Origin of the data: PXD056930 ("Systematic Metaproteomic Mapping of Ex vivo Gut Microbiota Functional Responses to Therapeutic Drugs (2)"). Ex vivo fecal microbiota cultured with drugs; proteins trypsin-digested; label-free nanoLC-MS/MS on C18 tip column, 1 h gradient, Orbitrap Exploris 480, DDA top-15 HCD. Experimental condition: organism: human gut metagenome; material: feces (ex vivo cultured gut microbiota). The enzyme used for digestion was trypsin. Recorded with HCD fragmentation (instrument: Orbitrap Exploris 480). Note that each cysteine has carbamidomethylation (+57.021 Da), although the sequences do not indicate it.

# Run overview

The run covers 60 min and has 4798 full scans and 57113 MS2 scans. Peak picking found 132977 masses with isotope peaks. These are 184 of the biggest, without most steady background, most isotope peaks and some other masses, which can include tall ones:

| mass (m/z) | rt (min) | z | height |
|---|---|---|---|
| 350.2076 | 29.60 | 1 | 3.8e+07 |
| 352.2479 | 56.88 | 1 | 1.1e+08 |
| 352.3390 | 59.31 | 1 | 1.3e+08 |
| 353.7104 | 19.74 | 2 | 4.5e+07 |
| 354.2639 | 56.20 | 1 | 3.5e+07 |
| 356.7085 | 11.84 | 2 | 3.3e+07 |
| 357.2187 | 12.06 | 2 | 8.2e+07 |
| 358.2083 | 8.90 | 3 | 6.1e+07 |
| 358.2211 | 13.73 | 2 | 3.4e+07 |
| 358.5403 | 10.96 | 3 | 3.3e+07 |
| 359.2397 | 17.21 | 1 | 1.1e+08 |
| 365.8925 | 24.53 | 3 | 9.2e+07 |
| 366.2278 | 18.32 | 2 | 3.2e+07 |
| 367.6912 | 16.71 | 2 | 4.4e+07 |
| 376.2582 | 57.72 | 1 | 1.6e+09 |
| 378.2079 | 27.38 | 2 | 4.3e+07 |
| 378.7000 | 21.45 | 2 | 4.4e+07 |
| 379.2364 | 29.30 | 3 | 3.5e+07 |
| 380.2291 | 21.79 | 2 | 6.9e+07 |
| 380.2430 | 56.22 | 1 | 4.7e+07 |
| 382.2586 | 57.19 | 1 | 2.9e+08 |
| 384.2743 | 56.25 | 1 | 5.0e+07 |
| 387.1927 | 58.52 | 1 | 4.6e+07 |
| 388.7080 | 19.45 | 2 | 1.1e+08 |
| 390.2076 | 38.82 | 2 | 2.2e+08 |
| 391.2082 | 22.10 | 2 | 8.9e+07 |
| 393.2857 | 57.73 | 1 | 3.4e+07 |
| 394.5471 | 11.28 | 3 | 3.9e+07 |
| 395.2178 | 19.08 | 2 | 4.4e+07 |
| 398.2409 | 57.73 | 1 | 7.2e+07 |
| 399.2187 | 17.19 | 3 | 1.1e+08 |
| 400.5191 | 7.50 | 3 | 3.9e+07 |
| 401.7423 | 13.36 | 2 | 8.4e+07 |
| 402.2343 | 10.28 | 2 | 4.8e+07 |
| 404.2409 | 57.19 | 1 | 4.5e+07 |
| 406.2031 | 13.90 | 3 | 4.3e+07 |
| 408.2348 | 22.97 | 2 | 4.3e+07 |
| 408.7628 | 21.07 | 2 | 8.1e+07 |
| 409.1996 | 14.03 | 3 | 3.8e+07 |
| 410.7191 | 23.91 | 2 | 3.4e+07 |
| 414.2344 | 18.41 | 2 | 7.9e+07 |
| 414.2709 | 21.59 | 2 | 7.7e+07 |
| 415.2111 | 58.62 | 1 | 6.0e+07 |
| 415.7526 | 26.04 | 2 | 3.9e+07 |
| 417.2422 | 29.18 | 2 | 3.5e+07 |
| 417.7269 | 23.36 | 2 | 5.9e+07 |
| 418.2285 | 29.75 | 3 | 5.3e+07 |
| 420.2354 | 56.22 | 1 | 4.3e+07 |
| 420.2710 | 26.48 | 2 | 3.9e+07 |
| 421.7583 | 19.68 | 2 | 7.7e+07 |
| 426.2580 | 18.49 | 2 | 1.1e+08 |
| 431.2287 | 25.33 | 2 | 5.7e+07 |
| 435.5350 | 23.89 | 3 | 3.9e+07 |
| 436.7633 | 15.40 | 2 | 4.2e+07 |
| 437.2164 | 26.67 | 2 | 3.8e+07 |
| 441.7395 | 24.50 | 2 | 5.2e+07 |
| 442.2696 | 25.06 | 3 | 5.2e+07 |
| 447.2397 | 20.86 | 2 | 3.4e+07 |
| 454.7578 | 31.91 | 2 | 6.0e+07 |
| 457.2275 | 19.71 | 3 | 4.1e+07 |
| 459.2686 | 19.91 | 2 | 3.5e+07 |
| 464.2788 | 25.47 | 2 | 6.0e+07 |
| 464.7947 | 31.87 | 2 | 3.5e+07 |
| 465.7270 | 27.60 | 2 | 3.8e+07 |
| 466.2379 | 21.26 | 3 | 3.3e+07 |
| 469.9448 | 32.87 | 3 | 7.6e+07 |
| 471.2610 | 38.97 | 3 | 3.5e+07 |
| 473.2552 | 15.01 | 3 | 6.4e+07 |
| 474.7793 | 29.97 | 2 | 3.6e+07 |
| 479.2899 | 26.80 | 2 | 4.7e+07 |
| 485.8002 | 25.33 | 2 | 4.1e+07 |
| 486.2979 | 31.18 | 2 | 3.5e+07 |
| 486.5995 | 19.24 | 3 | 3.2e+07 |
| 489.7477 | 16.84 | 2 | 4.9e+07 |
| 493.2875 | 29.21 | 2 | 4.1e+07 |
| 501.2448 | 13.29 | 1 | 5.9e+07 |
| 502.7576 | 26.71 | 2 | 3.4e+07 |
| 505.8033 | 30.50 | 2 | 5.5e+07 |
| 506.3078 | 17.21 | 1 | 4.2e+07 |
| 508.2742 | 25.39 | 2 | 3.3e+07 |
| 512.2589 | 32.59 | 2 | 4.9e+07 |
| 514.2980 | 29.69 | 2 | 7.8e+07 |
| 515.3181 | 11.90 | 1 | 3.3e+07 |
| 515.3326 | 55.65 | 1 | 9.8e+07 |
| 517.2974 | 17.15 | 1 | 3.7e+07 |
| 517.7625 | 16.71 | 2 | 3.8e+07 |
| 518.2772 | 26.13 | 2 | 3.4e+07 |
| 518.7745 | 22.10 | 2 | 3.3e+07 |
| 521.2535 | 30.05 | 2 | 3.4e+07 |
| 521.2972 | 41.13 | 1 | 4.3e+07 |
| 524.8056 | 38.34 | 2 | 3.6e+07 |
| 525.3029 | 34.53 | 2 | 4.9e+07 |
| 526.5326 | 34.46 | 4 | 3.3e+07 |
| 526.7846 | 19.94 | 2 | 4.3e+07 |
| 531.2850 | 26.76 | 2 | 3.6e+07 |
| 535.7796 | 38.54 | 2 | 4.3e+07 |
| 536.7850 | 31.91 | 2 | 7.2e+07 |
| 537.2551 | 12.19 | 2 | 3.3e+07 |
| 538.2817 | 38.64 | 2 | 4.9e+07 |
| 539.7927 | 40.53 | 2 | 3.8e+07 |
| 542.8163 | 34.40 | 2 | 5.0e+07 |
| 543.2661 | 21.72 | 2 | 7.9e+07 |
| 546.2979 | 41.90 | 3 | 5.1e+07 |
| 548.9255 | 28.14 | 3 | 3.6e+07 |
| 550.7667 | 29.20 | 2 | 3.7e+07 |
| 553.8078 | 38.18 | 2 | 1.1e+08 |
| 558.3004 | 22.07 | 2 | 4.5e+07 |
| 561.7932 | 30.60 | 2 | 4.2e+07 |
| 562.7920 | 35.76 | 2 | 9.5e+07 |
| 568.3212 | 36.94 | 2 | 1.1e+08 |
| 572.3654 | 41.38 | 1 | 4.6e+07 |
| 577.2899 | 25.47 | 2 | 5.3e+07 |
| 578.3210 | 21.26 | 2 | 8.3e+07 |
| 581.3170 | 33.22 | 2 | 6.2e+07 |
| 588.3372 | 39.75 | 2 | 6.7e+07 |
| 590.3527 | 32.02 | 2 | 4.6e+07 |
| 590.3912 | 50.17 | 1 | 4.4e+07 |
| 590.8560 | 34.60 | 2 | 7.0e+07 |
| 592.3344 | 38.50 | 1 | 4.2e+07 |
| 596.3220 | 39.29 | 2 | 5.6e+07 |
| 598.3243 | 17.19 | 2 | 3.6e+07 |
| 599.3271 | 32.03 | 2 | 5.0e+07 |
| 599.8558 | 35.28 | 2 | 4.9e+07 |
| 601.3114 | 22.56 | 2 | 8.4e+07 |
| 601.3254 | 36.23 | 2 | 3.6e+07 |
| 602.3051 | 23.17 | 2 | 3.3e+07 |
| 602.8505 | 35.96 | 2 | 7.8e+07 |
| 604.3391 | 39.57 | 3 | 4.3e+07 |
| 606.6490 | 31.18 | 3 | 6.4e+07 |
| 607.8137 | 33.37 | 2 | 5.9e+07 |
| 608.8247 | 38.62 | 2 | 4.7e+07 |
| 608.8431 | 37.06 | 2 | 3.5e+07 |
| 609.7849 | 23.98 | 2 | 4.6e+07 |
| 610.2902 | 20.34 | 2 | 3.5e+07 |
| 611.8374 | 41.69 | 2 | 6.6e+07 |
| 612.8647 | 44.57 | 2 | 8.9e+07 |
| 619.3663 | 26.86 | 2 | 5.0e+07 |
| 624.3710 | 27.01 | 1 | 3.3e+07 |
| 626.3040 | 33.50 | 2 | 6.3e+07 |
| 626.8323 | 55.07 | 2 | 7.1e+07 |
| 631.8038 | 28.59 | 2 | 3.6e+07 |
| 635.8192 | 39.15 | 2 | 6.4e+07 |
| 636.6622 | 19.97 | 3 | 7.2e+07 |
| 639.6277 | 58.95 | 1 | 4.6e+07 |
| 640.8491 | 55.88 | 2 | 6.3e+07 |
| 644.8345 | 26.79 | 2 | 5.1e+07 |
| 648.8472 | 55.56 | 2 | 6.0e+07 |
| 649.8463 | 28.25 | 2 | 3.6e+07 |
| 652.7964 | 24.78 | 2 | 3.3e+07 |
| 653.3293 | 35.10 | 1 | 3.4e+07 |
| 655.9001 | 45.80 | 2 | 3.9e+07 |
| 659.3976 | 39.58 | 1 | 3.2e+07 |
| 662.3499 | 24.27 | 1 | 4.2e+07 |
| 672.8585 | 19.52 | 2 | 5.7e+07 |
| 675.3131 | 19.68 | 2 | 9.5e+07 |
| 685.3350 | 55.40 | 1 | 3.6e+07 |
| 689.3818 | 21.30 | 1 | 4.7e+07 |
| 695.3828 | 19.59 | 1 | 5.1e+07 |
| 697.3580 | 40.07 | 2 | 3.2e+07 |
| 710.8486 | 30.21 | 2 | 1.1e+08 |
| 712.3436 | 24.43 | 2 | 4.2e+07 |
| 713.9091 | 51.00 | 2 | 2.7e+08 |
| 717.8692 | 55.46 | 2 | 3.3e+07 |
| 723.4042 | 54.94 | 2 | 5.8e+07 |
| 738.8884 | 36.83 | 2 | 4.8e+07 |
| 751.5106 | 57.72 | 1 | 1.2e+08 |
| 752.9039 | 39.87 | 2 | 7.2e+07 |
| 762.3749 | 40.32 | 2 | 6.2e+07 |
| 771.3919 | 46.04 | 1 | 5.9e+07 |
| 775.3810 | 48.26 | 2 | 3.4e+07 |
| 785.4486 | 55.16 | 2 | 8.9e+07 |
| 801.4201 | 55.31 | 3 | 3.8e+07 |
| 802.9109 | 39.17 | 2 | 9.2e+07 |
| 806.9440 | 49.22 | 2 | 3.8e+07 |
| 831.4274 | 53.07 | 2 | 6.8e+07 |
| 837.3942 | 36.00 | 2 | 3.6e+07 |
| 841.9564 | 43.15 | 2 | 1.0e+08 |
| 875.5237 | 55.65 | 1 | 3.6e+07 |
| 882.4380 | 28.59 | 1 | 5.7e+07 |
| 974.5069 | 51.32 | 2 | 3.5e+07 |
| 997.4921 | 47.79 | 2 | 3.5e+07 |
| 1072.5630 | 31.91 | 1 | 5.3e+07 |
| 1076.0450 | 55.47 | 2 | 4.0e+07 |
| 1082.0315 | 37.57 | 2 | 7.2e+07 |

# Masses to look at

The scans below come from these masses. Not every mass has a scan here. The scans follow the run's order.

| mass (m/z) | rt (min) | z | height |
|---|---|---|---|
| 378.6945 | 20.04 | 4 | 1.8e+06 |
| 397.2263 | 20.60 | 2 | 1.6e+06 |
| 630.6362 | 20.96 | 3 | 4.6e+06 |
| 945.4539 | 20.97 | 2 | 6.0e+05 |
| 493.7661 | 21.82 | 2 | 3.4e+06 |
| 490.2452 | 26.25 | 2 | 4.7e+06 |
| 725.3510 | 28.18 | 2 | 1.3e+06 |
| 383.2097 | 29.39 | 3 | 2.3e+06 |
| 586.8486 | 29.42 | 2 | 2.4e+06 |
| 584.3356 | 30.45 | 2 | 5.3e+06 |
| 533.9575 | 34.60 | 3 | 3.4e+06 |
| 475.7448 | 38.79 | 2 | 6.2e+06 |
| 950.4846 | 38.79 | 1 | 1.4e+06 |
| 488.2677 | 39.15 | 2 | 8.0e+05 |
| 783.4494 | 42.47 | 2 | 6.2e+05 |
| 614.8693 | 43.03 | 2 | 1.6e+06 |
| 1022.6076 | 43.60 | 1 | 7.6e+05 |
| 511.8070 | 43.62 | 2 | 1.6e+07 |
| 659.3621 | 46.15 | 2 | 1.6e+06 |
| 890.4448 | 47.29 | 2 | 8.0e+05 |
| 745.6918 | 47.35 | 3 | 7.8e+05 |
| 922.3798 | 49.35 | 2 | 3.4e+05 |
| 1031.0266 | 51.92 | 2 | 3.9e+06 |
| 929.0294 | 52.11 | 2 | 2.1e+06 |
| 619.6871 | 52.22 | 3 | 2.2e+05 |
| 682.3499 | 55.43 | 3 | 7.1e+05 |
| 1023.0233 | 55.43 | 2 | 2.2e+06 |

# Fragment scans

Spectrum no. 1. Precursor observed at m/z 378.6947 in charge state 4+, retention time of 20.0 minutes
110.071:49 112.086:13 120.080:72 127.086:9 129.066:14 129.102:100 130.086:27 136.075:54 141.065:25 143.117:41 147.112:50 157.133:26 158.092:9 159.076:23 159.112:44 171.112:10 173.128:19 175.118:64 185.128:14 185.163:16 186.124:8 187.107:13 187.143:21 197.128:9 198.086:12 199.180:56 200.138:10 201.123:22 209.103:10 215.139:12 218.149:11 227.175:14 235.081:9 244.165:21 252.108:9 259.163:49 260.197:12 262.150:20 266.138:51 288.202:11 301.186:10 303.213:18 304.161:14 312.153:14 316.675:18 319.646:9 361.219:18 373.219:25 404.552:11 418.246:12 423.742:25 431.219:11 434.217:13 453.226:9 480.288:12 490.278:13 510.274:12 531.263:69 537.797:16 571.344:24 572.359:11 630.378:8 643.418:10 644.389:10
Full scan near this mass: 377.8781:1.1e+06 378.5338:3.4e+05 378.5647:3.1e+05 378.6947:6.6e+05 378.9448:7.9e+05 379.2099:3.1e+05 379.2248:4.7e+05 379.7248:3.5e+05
Peptide: GENHDITLDVSRR
Reliability: 0.99
Peak labels: 175.118: y1, 110.071: immonium H, 259.163: y4(2+), 373.219: y6(2+), 423.742: y7(2+), 159.076: a2, 316.675: y5(2+), 537.797: y9(2+), 112.086: immonium R-NH3, 418.246: y3, 480.288: y8(2+), 404.552: y10(3+), 158.092: y1-NH3

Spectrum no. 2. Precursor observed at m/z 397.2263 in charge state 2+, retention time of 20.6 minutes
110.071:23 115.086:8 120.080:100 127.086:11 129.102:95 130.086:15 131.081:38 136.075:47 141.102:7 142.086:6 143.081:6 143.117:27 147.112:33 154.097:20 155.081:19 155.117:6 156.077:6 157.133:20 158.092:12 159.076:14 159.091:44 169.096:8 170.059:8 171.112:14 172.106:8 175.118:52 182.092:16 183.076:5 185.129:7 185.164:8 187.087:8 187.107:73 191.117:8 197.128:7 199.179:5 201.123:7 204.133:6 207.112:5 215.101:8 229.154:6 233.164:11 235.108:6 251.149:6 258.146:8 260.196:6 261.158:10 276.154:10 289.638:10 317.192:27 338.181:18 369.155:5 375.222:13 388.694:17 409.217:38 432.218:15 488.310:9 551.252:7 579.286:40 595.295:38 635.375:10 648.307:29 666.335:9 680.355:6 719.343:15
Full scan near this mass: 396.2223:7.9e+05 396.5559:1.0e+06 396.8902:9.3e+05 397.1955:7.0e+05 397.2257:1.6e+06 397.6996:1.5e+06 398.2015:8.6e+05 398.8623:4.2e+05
Peptide: SAFIVEK
Reliability: 0.75
Peak labels: 120.080: immonium F, 129.102: y1-H2O, 131.081: a2, 147.112: y1, 130.086: y1-NH3, 159.076: b2, 375.222: y3, 276.154: y2, 635.375: y5, 488.310: y4, 258.146: y2-H2O

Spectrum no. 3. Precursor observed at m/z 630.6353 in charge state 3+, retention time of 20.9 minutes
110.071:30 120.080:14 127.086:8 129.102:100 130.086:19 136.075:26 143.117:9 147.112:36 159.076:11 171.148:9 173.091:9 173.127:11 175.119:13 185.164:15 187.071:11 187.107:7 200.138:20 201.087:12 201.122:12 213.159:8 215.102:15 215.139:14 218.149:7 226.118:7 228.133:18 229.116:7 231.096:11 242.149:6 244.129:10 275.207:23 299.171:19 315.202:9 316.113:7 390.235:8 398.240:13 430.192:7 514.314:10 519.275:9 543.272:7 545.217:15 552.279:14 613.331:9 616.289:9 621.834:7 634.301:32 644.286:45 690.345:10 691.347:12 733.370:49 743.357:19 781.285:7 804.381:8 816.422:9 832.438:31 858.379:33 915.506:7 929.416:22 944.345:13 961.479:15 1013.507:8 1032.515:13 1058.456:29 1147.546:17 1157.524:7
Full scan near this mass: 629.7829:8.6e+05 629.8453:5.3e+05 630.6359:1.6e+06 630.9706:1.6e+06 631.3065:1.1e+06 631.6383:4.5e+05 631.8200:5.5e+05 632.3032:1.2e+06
Peptide: KADDDVVDAEVVDEDKK
Reliability: 0.99
Peak labels: 129.102: y1-H2O, 733.370: y6, 644.286: b6, 147.112: y1, 858.379: b8, 634.301: y5, 832.438: y7, 1058.456: b10, 275.207: y2, 929.416: b9, 200.138: b2, 130.086: y1-NH3, 743.357: b7, 1147.546: y10, 961.479: y8, 545.217: b5, 215.102: internal DV, 1032.515: y9, 201.122: internal EV-CO, 201.087: internal AE, 187.071: internal AD, 159.076: internal AD-CO, 244.129: internal DK, 173.091: internal AE-CO, 519.275: y4, 616.289: y5-H2O, 390.235: y3, 1157.524: b11, 229.116: internal EV, 316.113: internal DAE, 187.107: y3-NH3(2+), 430.192: b4

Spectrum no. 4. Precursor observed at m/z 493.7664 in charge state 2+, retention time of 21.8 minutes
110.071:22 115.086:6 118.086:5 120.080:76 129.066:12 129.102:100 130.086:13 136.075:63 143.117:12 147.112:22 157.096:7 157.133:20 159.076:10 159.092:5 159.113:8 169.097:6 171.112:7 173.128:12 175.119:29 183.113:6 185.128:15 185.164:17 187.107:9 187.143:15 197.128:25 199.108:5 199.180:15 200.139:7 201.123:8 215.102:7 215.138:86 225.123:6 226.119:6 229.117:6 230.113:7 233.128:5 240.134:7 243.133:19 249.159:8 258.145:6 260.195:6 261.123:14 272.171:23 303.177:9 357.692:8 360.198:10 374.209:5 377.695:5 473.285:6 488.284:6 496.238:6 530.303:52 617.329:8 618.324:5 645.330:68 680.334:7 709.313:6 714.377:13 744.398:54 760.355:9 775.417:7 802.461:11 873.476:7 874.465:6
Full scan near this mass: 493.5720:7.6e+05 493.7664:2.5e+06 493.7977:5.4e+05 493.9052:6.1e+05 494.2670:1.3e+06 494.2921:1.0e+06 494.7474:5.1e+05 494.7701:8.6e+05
Peptide: EIVDGLNAR
Reliability: 0.95
Peak labels: 215.138: a2, 645.330: y6, 744.398: y7, 530.303: y5, 175.119: y1, 243.133: b2, 360.198: y3, 225.123: b2-H2O, 496.238: b5-H2O, 473.285: y4

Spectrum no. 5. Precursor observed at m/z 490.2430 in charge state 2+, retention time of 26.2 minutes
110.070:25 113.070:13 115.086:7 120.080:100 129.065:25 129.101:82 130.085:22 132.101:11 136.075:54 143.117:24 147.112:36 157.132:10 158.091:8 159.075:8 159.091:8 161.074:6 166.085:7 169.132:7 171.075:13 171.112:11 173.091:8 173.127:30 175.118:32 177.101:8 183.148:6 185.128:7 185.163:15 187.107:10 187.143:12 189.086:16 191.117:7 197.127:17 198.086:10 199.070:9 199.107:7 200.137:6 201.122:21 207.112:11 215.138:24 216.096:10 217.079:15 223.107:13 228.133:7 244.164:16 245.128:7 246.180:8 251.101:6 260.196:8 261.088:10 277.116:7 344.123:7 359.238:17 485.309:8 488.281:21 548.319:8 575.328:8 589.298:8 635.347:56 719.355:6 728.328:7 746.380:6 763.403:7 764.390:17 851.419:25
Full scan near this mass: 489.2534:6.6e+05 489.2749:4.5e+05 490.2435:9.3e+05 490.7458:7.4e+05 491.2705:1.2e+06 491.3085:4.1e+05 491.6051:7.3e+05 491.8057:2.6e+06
Peptide: GASEFEALR
Reliability: 0.95
Peak labels: 120.080: immonium F, 635.347: y5, 175.118: y1, 129.065: b2, 851.419: y7, 488.281: y4, 764.390: y6, 359.238: y3, 216.096: b3, 198.086: b3-H2O, 158.091: y1-NH3, 746.380: y6-H2O

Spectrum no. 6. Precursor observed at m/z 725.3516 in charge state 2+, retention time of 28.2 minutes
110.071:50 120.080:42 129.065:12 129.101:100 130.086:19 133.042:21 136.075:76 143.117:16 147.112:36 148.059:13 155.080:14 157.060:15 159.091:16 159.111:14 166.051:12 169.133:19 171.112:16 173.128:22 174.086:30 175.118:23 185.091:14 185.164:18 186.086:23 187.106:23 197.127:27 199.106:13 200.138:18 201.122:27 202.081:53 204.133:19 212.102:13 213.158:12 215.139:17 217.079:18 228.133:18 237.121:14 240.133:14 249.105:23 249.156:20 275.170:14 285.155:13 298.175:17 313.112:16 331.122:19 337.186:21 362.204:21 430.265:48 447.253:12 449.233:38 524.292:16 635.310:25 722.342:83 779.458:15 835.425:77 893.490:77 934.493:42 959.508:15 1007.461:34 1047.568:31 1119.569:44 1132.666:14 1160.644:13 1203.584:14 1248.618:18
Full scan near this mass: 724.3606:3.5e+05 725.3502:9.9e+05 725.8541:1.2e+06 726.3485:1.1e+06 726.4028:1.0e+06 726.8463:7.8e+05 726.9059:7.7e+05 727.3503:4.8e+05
Peptide: NSEGQVISWSSAGK
Reliability: 0.99
Peak labels: 129.101: y1-H2O, 722.342: y7, 835.425: y8, 202.081: b2, 1119.569: y11, 934.493: y9, 449.233: y5, 147.112: y1, 174.086: a2, 635.310: y6, 187.106: y2-NH3, 362.204: y4, 331.122: b3, 204.133: y2, 130.086: y1-NH3, 1248.618: y12, 313.112: b3-H2O, 159.091: immonium W, 275.170: y3, 285.155: internal GQV

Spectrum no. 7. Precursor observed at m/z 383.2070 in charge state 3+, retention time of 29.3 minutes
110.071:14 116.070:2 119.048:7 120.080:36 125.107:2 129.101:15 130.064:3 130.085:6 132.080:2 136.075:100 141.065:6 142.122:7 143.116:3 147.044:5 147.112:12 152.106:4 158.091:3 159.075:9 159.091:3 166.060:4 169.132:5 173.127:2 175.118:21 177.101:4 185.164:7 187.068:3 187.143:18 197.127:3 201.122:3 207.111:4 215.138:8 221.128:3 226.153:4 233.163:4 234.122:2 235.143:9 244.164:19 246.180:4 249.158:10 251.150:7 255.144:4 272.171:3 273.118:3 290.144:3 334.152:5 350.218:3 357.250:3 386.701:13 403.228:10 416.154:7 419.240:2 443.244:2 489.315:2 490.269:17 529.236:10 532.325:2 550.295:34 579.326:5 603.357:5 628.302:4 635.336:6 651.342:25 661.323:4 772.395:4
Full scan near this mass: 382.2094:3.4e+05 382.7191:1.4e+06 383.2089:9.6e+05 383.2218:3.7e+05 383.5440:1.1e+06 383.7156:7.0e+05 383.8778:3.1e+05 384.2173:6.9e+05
Peptide: YVIHYDIPK
Reliability: 0.90
Peak labels: 136.075: immonium Y, 244.164: y2, 129.101: y1-H2O, 110.071: immonium H, 386.701: y6(2+), 147.112: y1, 529.236: internal IHYD, 235.143: a2, 416.154: internal HYD, 130.085: y1-NH3, 635.336: y5, 772.395: y6, 226.153: y2-H2O, 350.218: internal VIH, 357.250: y3, 443.244: y7(2+)

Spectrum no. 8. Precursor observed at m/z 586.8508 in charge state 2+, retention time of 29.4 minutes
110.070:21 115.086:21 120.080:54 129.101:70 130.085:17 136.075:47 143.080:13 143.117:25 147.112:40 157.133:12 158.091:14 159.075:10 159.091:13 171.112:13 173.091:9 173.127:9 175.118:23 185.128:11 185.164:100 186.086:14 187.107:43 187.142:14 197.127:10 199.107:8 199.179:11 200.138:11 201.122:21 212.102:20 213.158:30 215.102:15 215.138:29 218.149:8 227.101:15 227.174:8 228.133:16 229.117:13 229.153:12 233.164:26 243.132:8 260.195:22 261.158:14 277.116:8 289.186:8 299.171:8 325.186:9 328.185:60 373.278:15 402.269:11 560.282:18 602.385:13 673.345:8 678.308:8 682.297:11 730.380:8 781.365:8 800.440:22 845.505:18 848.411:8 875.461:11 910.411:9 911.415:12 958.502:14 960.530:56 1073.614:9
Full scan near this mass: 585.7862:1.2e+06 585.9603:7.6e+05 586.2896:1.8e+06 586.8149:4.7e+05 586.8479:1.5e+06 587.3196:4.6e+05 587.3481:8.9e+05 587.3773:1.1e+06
Peptide: VLDGSVTVLAAK
Reliability: 0.99
Peak labels: 185.164: a2, 129.101: y1-H2O, 328.185: b3, 960.530: y10, 147.112: y1, 213.158: b2, 201.122: y2-NH3, 845.505: y9, 130.085: y1-NH3, 602.385: y6, 402.269: y4, 200.138: y2-H2O, 1073.614: y11, 289.186: y3, 218.149: y2

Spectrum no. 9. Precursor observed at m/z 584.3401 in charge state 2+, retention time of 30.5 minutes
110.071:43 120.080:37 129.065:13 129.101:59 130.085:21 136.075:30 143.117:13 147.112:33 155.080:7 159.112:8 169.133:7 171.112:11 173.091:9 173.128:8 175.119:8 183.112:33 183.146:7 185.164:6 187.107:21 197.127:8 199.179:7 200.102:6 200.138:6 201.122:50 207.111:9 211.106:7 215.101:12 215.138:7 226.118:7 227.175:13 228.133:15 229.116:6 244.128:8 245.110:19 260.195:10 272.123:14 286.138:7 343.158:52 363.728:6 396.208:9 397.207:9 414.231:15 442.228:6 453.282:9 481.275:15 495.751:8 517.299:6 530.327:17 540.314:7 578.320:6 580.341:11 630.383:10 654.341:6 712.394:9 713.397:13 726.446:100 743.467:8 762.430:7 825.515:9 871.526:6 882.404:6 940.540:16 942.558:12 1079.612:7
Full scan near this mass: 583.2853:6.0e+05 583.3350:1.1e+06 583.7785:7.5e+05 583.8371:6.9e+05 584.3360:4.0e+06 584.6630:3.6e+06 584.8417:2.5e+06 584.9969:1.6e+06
Peptide: QAPALVDNVLK
Reliability: 0.80
Peak labels: 129.101: y1-H2O, 147.112: y1, 130.085: y1-NH3, 481.275: b5, 580.341: b6, 260.195: y2, 453.282: a5, 200.102: b2, 871.526: y8

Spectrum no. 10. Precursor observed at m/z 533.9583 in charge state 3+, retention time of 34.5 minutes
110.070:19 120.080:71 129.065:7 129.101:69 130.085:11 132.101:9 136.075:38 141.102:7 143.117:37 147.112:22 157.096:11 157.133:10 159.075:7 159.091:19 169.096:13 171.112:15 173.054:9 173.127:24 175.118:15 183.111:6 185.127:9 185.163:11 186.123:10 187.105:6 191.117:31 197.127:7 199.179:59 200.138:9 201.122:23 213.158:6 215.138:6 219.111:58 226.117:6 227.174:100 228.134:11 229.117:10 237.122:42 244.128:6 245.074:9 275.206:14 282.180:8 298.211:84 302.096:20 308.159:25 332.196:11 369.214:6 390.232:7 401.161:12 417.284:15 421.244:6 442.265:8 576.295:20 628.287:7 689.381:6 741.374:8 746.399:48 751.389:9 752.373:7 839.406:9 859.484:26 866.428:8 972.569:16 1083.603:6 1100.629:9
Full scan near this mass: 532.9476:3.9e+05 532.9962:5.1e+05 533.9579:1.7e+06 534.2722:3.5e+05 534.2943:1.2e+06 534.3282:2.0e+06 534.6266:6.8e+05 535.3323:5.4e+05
Peptide: unassigned

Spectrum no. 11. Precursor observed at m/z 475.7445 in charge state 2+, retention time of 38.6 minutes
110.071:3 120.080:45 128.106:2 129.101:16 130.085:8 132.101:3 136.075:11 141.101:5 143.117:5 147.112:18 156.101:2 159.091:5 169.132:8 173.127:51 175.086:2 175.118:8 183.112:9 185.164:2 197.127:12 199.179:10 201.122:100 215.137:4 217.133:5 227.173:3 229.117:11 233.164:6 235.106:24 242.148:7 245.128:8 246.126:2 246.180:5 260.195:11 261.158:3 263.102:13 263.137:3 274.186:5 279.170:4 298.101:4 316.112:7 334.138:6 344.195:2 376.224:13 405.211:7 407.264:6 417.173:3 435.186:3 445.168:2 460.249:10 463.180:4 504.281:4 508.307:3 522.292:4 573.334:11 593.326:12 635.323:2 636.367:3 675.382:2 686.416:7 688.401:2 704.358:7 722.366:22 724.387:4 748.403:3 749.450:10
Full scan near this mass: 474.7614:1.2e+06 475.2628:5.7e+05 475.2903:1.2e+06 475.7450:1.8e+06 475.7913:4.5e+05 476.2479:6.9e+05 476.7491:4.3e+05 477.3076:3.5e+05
Peptide: DLEADFLK
Reliability: 0.99
Peak labels: 201.122: a2, 120.080: immonium F, 235.106: internal DF-CO, 722.366: y6, 147.112: y1, 129.101: y1-H2O, 263.102: internal DF, 593.326: y5, 229.117: b2, 260.195: y2, 130.085: y1-NH3, 316.112: internal EAD, 704.358: y6-H2O, 233.164: internal FL-CO, 407.264: y3, 334.138: internal ADF, 298.101: internal EAD-H2O, 504.281: y4-H2O, 463.180: internal EADF, 522.292: y4, 261.158: internal FL

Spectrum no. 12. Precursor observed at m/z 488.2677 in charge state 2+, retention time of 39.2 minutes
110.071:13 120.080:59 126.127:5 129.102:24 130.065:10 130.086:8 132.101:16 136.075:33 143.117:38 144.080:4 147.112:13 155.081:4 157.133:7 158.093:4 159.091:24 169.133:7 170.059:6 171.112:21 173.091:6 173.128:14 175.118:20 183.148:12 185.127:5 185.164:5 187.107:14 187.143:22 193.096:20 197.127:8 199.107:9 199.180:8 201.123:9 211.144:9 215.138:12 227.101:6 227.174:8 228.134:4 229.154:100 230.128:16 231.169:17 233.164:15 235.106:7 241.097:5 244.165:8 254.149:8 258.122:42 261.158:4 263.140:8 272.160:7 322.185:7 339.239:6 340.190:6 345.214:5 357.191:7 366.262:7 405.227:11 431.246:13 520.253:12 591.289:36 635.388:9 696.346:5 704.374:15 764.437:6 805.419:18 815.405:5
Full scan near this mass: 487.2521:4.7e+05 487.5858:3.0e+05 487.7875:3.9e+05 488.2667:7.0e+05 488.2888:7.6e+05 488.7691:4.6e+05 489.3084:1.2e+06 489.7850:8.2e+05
Peptide: GLTLADMVR
Reliability: 0.95
Peak labels: 143.117: a2, 591.289: y5, 171.112: b2, 175.118: y1, 805.419: y7, 704.374: y6, 520.253: y4, 405.227: y3, 254.149: b3-H2O, 244.165: a3, 272.160: b3, 158.093: y1-NH3

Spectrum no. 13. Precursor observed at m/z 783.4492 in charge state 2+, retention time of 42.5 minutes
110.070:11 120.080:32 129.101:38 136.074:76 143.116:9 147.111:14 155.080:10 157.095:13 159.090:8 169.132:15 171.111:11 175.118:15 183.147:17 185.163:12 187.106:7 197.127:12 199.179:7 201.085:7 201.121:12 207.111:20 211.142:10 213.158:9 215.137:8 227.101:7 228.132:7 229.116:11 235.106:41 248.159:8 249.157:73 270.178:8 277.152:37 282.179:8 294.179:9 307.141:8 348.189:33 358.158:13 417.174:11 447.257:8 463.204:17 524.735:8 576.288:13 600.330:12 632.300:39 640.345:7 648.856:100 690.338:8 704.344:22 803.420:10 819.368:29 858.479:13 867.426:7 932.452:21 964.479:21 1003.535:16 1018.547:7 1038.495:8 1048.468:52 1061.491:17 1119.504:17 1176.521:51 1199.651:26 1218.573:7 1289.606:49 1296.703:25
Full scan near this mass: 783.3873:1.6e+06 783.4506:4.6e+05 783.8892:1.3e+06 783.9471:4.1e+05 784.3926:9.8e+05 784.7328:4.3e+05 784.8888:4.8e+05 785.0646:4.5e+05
Peptide: GVLPPVSILNAEQTK
Reliability: 0.99
Peak labels: 648.856: y12(2+), 129.101: a2, 1199.651: y11, 1296.703: y12, 1003.535: y9, 147.111: y1, 576.288: y5, 157.095: b2, 600.330: y11(2+), 803.420: y7, 294.179: internal PPV, 270.178: b3, 690.338: y6, 248.159: y2, 640.345: y12-NH3(2+)

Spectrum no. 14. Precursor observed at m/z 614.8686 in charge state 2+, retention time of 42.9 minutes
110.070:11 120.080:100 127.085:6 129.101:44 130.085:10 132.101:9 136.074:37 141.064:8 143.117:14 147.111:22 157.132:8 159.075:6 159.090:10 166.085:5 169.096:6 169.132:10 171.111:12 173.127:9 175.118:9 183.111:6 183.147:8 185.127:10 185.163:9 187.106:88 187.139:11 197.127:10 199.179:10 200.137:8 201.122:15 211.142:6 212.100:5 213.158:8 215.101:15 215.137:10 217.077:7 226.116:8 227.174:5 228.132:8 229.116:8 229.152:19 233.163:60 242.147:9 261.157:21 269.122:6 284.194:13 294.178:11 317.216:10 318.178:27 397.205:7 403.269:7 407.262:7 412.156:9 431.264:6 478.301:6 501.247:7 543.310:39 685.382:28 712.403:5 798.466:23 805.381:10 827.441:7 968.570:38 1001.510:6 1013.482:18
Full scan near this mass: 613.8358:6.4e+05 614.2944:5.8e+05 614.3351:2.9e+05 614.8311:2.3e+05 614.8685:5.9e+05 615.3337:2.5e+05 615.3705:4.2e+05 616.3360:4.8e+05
Peptide: FIGLIAAPEGIK
Reliability: 0.95
Peak labels: 120.080: immonium F, 233.163: a2, 129.101: y1-H2O, 543.310: y5, 968.570: y10, 685.382: y7, 318.178: b3, 798.466: y8, 147.111: y1, 261.157: b2, 284.194: internal IGL, 317.216: y3, 130.085: y1-NH3, 397.205: internal PEGI, 403.269: a4, 431.264: b4

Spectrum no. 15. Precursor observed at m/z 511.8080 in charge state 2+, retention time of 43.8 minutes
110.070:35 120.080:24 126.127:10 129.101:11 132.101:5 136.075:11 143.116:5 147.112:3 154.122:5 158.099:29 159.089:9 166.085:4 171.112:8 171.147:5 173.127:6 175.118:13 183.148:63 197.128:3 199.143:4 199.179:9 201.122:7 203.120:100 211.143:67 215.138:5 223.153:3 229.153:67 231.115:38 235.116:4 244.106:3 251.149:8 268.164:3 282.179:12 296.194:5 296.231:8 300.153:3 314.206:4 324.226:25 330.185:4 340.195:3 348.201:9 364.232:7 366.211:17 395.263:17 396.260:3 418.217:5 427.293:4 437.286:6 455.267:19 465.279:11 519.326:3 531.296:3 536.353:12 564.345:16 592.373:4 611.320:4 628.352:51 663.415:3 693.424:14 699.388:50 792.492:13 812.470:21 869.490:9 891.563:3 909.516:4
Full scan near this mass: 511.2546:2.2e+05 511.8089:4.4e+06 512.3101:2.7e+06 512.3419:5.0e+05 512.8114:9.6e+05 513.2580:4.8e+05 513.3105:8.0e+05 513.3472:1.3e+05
Peptide: MVVTLIHPI
Reliability: 0.99
Peak labels: 203.120: a2, 211.143: y2-H2O, 229.153: y2, 231.115: b2, 110.070: immonium H, 366.211: y3, 693.424: y6, 792.492: y7, 465.279: internal TLIH, 348.201: y3-H2O, 364.232: internal LIH, 296.194: internal VTL-H2O, 132.101: y1, 592.373: y5, 314.206: internal VTL, 330.185: b3, 891.563: y8

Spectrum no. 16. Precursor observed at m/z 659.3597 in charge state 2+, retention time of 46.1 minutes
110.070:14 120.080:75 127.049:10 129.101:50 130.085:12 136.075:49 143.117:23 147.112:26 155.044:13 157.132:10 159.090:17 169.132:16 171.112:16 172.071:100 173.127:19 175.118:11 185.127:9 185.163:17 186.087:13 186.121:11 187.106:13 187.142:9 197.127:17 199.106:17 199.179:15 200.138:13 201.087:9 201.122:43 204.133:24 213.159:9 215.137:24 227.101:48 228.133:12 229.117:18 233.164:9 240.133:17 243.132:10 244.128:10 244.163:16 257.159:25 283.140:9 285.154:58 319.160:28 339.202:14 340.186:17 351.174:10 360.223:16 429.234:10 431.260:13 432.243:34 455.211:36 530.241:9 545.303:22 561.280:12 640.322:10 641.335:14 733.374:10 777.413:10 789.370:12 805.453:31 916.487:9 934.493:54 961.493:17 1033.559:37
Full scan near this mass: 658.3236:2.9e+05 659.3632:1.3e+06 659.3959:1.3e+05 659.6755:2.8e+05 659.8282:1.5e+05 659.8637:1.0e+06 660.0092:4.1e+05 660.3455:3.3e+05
Peptide: GNIVEFINANVK
Reliability: 0.99
Peak labels: 172.071: b2, 120.080: immonium F, 285.154: b3, 934.493: y8, 129.101: y1-H2O, 1033.559: y9, 805.453: y7, 147.112: y1, 257.159: a3, 545.303: y5, 360.223: y3, 431.260: y4, 155.044: b2-NH3, 130.085: y1-NH3, 916.487: y8-H2O

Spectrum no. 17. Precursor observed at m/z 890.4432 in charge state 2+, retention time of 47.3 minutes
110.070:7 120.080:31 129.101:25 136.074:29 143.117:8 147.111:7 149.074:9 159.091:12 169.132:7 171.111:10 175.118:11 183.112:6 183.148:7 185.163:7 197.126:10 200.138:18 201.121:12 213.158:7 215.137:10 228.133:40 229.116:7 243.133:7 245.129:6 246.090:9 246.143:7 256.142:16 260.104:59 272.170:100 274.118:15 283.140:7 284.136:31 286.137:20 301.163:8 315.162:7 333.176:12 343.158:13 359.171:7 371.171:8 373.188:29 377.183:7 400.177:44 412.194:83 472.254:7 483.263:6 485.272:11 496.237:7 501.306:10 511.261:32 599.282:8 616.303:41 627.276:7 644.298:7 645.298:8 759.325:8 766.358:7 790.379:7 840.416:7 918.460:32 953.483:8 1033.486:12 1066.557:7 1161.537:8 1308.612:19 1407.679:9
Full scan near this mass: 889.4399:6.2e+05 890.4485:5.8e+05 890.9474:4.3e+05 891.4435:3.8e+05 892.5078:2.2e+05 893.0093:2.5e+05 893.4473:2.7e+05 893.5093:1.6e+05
Peptide: MQIVFQDPYASLDPR
Reliability: 0.99
Peak labels: 272.170: y2, 260.104: b2, 918.460: y8, 120.080: immonium F, 136.074: immonium Y, 373.188: b3, 1308.612: y11, 1033.486: y9, 175.118: y1, 1407.679: y12, 1161.537: y10, 472.254: b4

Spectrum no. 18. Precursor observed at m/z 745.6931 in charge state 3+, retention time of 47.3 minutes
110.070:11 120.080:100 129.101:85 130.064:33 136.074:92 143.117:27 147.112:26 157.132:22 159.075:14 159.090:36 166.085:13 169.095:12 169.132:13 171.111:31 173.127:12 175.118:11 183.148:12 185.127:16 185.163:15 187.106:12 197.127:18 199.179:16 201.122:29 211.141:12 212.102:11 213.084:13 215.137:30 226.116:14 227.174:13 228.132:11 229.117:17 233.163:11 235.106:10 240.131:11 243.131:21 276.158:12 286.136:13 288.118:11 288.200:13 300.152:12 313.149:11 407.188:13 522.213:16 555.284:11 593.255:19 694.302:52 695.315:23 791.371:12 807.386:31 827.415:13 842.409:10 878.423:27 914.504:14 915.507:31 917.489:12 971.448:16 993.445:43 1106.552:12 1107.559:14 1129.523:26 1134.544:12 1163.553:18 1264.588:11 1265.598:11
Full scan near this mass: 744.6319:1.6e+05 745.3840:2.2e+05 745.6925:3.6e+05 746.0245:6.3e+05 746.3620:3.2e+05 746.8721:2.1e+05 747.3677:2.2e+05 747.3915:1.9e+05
Peptide: KNPNTWTETGLDALTADMEK
Reliability: 0.99
Peak labels: 129.101: y1-H2O, 694.302: y6, 993.445: y9, 159.090: immonium W, 807.386: y7, 878.423: y8, 1129.523: b10, 147.112: y1, 593.255: y5, 1163.553: y11, 522.213: y4, 971.448: b8, 226.116: b2-NH3, 407.188: y3, 286.136: internal GLD, 300.152: internal LDA, 288.118: internal ETG, 313.149: internal PNT, 555.284: b5, 1265.598: y12+i, 1264.588: y12, 842.409: b7

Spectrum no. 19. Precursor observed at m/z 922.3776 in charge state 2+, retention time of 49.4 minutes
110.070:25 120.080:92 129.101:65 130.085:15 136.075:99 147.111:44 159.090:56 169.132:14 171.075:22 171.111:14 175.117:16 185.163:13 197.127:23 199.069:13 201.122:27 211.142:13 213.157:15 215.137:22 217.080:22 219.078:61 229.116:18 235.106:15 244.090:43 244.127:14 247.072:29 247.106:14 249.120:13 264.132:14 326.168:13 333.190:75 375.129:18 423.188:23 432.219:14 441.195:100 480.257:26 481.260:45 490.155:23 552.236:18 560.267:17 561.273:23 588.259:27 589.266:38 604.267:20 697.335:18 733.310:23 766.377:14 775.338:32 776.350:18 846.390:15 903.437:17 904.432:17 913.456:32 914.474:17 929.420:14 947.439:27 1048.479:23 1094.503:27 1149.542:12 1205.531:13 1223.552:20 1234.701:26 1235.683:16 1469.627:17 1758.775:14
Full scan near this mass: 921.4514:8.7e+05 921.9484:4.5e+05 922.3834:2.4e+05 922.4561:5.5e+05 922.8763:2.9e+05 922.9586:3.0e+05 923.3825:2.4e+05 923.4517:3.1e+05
Peptide: DMQDMEFTIEDGHLY
Reliability: 0.99
Peak labels: 136.075: immonium Y, 120.080: immonium F, 219.078: a2, 247.072: b2, 947.439: y8, 1094.503: y9, 110.070: immonium H, 490.155: b4, 733.310: y6, 604.267: y5, 1223.552: y10, 375.129: b3, 846.390: y7, 929.420: y8-H2O, 432.219: y3, 1205.531: y10-H2O

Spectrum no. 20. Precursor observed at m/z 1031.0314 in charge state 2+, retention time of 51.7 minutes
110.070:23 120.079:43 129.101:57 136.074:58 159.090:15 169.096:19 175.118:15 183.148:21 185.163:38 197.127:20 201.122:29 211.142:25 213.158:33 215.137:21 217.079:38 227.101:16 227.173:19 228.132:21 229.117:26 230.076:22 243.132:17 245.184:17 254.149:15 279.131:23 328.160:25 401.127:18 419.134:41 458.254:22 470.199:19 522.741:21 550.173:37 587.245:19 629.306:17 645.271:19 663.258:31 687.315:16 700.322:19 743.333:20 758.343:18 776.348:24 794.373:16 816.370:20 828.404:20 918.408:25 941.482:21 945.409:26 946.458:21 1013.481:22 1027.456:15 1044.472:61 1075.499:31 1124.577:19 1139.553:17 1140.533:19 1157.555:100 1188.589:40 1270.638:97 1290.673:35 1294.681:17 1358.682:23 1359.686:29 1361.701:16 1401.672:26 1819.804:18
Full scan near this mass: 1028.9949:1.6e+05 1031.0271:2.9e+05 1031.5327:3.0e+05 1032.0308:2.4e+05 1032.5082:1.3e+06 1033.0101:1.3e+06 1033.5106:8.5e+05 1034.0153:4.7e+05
Peptide: VINDNFGIIEGLM(ox)TTVHAT
Reliability: 0.80
Peak labels: 120.079: immonium F, 1188.589: y11, 185.163: a2, 213.158: b2, 1075.499: y10, 1359.686: y13+i, 328.160: y3, 776.348: y7, 110.070: immonium H, 1358.682: y13, 946.458: y9, 743.333: b7-NH3, 1124.577: y11-CH4SO, 758.343: y7-H2O, 1294.681: y13-CH4SO

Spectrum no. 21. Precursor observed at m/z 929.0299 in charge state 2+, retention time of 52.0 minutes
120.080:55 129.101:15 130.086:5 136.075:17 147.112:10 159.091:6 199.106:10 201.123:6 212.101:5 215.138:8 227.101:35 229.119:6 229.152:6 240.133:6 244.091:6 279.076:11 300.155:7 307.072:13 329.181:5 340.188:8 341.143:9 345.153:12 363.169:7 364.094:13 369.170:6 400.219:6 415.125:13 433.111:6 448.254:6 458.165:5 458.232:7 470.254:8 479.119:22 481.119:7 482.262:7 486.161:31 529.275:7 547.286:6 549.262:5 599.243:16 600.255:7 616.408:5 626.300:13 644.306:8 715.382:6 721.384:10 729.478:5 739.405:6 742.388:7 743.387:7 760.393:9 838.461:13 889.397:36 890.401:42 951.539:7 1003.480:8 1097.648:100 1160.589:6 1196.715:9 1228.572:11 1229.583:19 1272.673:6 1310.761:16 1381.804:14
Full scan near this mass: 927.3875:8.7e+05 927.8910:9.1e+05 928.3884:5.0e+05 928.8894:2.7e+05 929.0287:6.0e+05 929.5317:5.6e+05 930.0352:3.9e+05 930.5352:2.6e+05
Peptide: FGGTLANVPAAELGSIVIK
Reliability: 0.90
Peak labels: 1097.648: y11, 120.080: immonium F, 1310.761: y13, 129.101: y1-H2O, 1381.804: y14, 345.153: b4-H2O, 147.112: y1, 760.393: b8, 1196.715: y12, 644.306: b7-NH3, 363.169: b4, 482.262: internal PAAEL, 742.388: b8-H2O, 300.155: internal ELG, 529.275: b6-H2O, 458.232: b5-H2O, 240.133: internal PAA, 547.286: b6, 400.219: internal TLAN, 616.408: y6, 130.086: y1-NH3, 329.181: internal GGTL, 729.478: y7

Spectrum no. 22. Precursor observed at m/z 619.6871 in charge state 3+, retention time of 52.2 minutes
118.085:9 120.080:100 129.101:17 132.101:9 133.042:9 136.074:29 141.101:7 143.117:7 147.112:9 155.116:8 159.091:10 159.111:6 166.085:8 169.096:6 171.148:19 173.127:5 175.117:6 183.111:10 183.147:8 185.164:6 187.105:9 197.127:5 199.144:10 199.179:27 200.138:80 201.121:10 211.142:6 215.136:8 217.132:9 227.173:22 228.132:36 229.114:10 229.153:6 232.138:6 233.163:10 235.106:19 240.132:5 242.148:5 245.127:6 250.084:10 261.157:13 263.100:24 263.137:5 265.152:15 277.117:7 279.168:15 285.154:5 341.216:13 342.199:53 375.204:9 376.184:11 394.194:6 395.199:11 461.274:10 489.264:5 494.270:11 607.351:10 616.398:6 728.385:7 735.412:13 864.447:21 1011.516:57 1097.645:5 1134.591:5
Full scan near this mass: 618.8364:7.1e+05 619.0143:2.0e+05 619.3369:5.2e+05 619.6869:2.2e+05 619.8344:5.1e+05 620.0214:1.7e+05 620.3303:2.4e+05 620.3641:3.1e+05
The same neutral mass as scan 21, at another charge and at about the same time. Shared peaks include scan 21's y1, y6 and y11.
Peptide: FGGTLANVPAAELGSIVIK
Reliability: 0.60
Peak labels: 120.080: immonium F, 129.101: y1-H2O, 147.112: y1, 616.398: y6, 1097.645: y11

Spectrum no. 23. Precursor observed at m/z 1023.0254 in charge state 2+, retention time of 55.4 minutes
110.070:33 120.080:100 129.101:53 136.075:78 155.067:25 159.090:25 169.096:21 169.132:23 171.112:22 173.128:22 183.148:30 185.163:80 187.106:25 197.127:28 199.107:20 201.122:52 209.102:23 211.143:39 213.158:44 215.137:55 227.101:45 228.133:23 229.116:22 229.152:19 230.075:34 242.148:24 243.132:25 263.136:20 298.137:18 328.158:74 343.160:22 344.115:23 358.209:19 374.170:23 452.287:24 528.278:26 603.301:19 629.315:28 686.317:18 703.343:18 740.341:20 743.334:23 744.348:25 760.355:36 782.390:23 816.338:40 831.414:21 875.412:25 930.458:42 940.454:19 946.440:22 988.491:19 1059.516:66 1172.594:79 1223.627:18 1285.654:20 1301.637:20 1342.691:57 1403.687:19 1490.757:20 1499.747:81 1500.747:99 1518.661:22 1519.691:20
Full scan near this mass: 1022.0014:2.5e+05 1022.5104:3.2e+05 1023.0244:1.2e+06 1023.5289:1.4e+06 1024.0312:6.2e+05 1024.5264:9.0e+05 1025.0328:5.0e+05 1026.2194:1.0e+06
Peptide: VINDNFGIIEGLMTTVHAT
Reliability: 0.99
Peak labels: 120.080: immonium F, 1500.747: b14-NH3, 1499.747: b14-H2O, 185.163: a2, 1172.594: b11, 328.158: y3, 1059.516: y10, 1342.691: y13, 215.137: internal IE-CO, 201.122: internal TV, 213.158: b2, 930.458: y9, 760.355: b7, 230.075: internal ND, 110.070: immonium H, 629.315: y6, 528.278: y5, 243.132: internal IE, 228.133: internal IN, 743.334: b7-NH3, 344.115: internal NDN, 209.102: internal HA, 171.112: internal GI, 173.128: internal TV-CO, 343.160: internal IND, 1285.654: b12, 686.317: b6-NH3, 703.343: b6

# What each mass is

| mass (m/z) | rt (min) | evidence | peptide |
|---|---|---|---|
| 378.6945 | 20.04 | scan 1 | GENHDITLDVSRR |
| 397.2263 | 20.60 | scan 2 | SAFIVEK (uncertain) |
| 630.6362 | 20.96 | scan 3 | KADDDVVDAEVVDEDKK |
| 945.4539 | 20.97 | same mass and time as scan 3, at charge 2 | KADDDVVDAEVVDEDKK |
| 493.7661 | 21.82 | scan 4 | EIVDGLNAR |
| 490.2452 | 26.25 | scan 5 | GASEFEALR |
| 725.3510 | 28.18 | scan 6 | NSEGQVISWSSAGK |
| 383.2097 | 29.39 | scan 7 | YVIHYDIPK |
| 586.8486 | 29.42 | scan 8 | VLDGSVTVLAAK |
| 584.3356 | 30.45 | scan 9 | QAPALVDNVLK (uncertain) |
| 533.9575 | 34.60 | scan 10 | unlabelled |
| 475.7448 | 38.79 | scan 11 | DLEADFLK |
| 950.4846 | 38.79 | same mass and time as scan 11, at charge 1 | DLEADFLK |
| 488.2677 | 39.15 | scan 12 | GLTLADMVR |
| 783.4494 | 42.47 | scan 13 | GVLPPVSILNAEQTK |
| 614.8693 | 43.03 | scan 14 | FIGLIAAPEGIK |
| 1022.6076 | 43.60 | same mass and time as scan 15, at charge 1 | MVVTLIHPI |
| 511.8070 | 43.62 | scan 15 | MVVTLIHPI |
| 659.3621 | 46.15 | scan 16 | GNIVEFINANVK |
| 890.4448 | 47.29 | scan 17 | MQIVFQDPYASLDPR |
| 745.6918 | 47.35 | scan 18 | KNPNTWTETGLDALTADMEK |
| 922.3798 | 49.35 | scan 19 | DMQDMEFTIEDGHLY |
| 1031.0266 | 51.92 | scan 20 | VINDNFGIIEGLM(ox)TTVHAT (uncertain) |
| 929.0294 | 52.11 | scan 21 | FGGTLANVPAAELGSIVIK |
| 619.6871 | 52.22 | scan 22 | FGGTLANVPAAELGSIVIK (uncertain) |
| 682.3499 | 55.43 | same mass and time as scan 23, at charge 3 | VINDNFGIIEGLMTTVHAT |
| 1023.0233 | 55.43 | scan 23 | VINDNFGIIEGLMTTVHAT |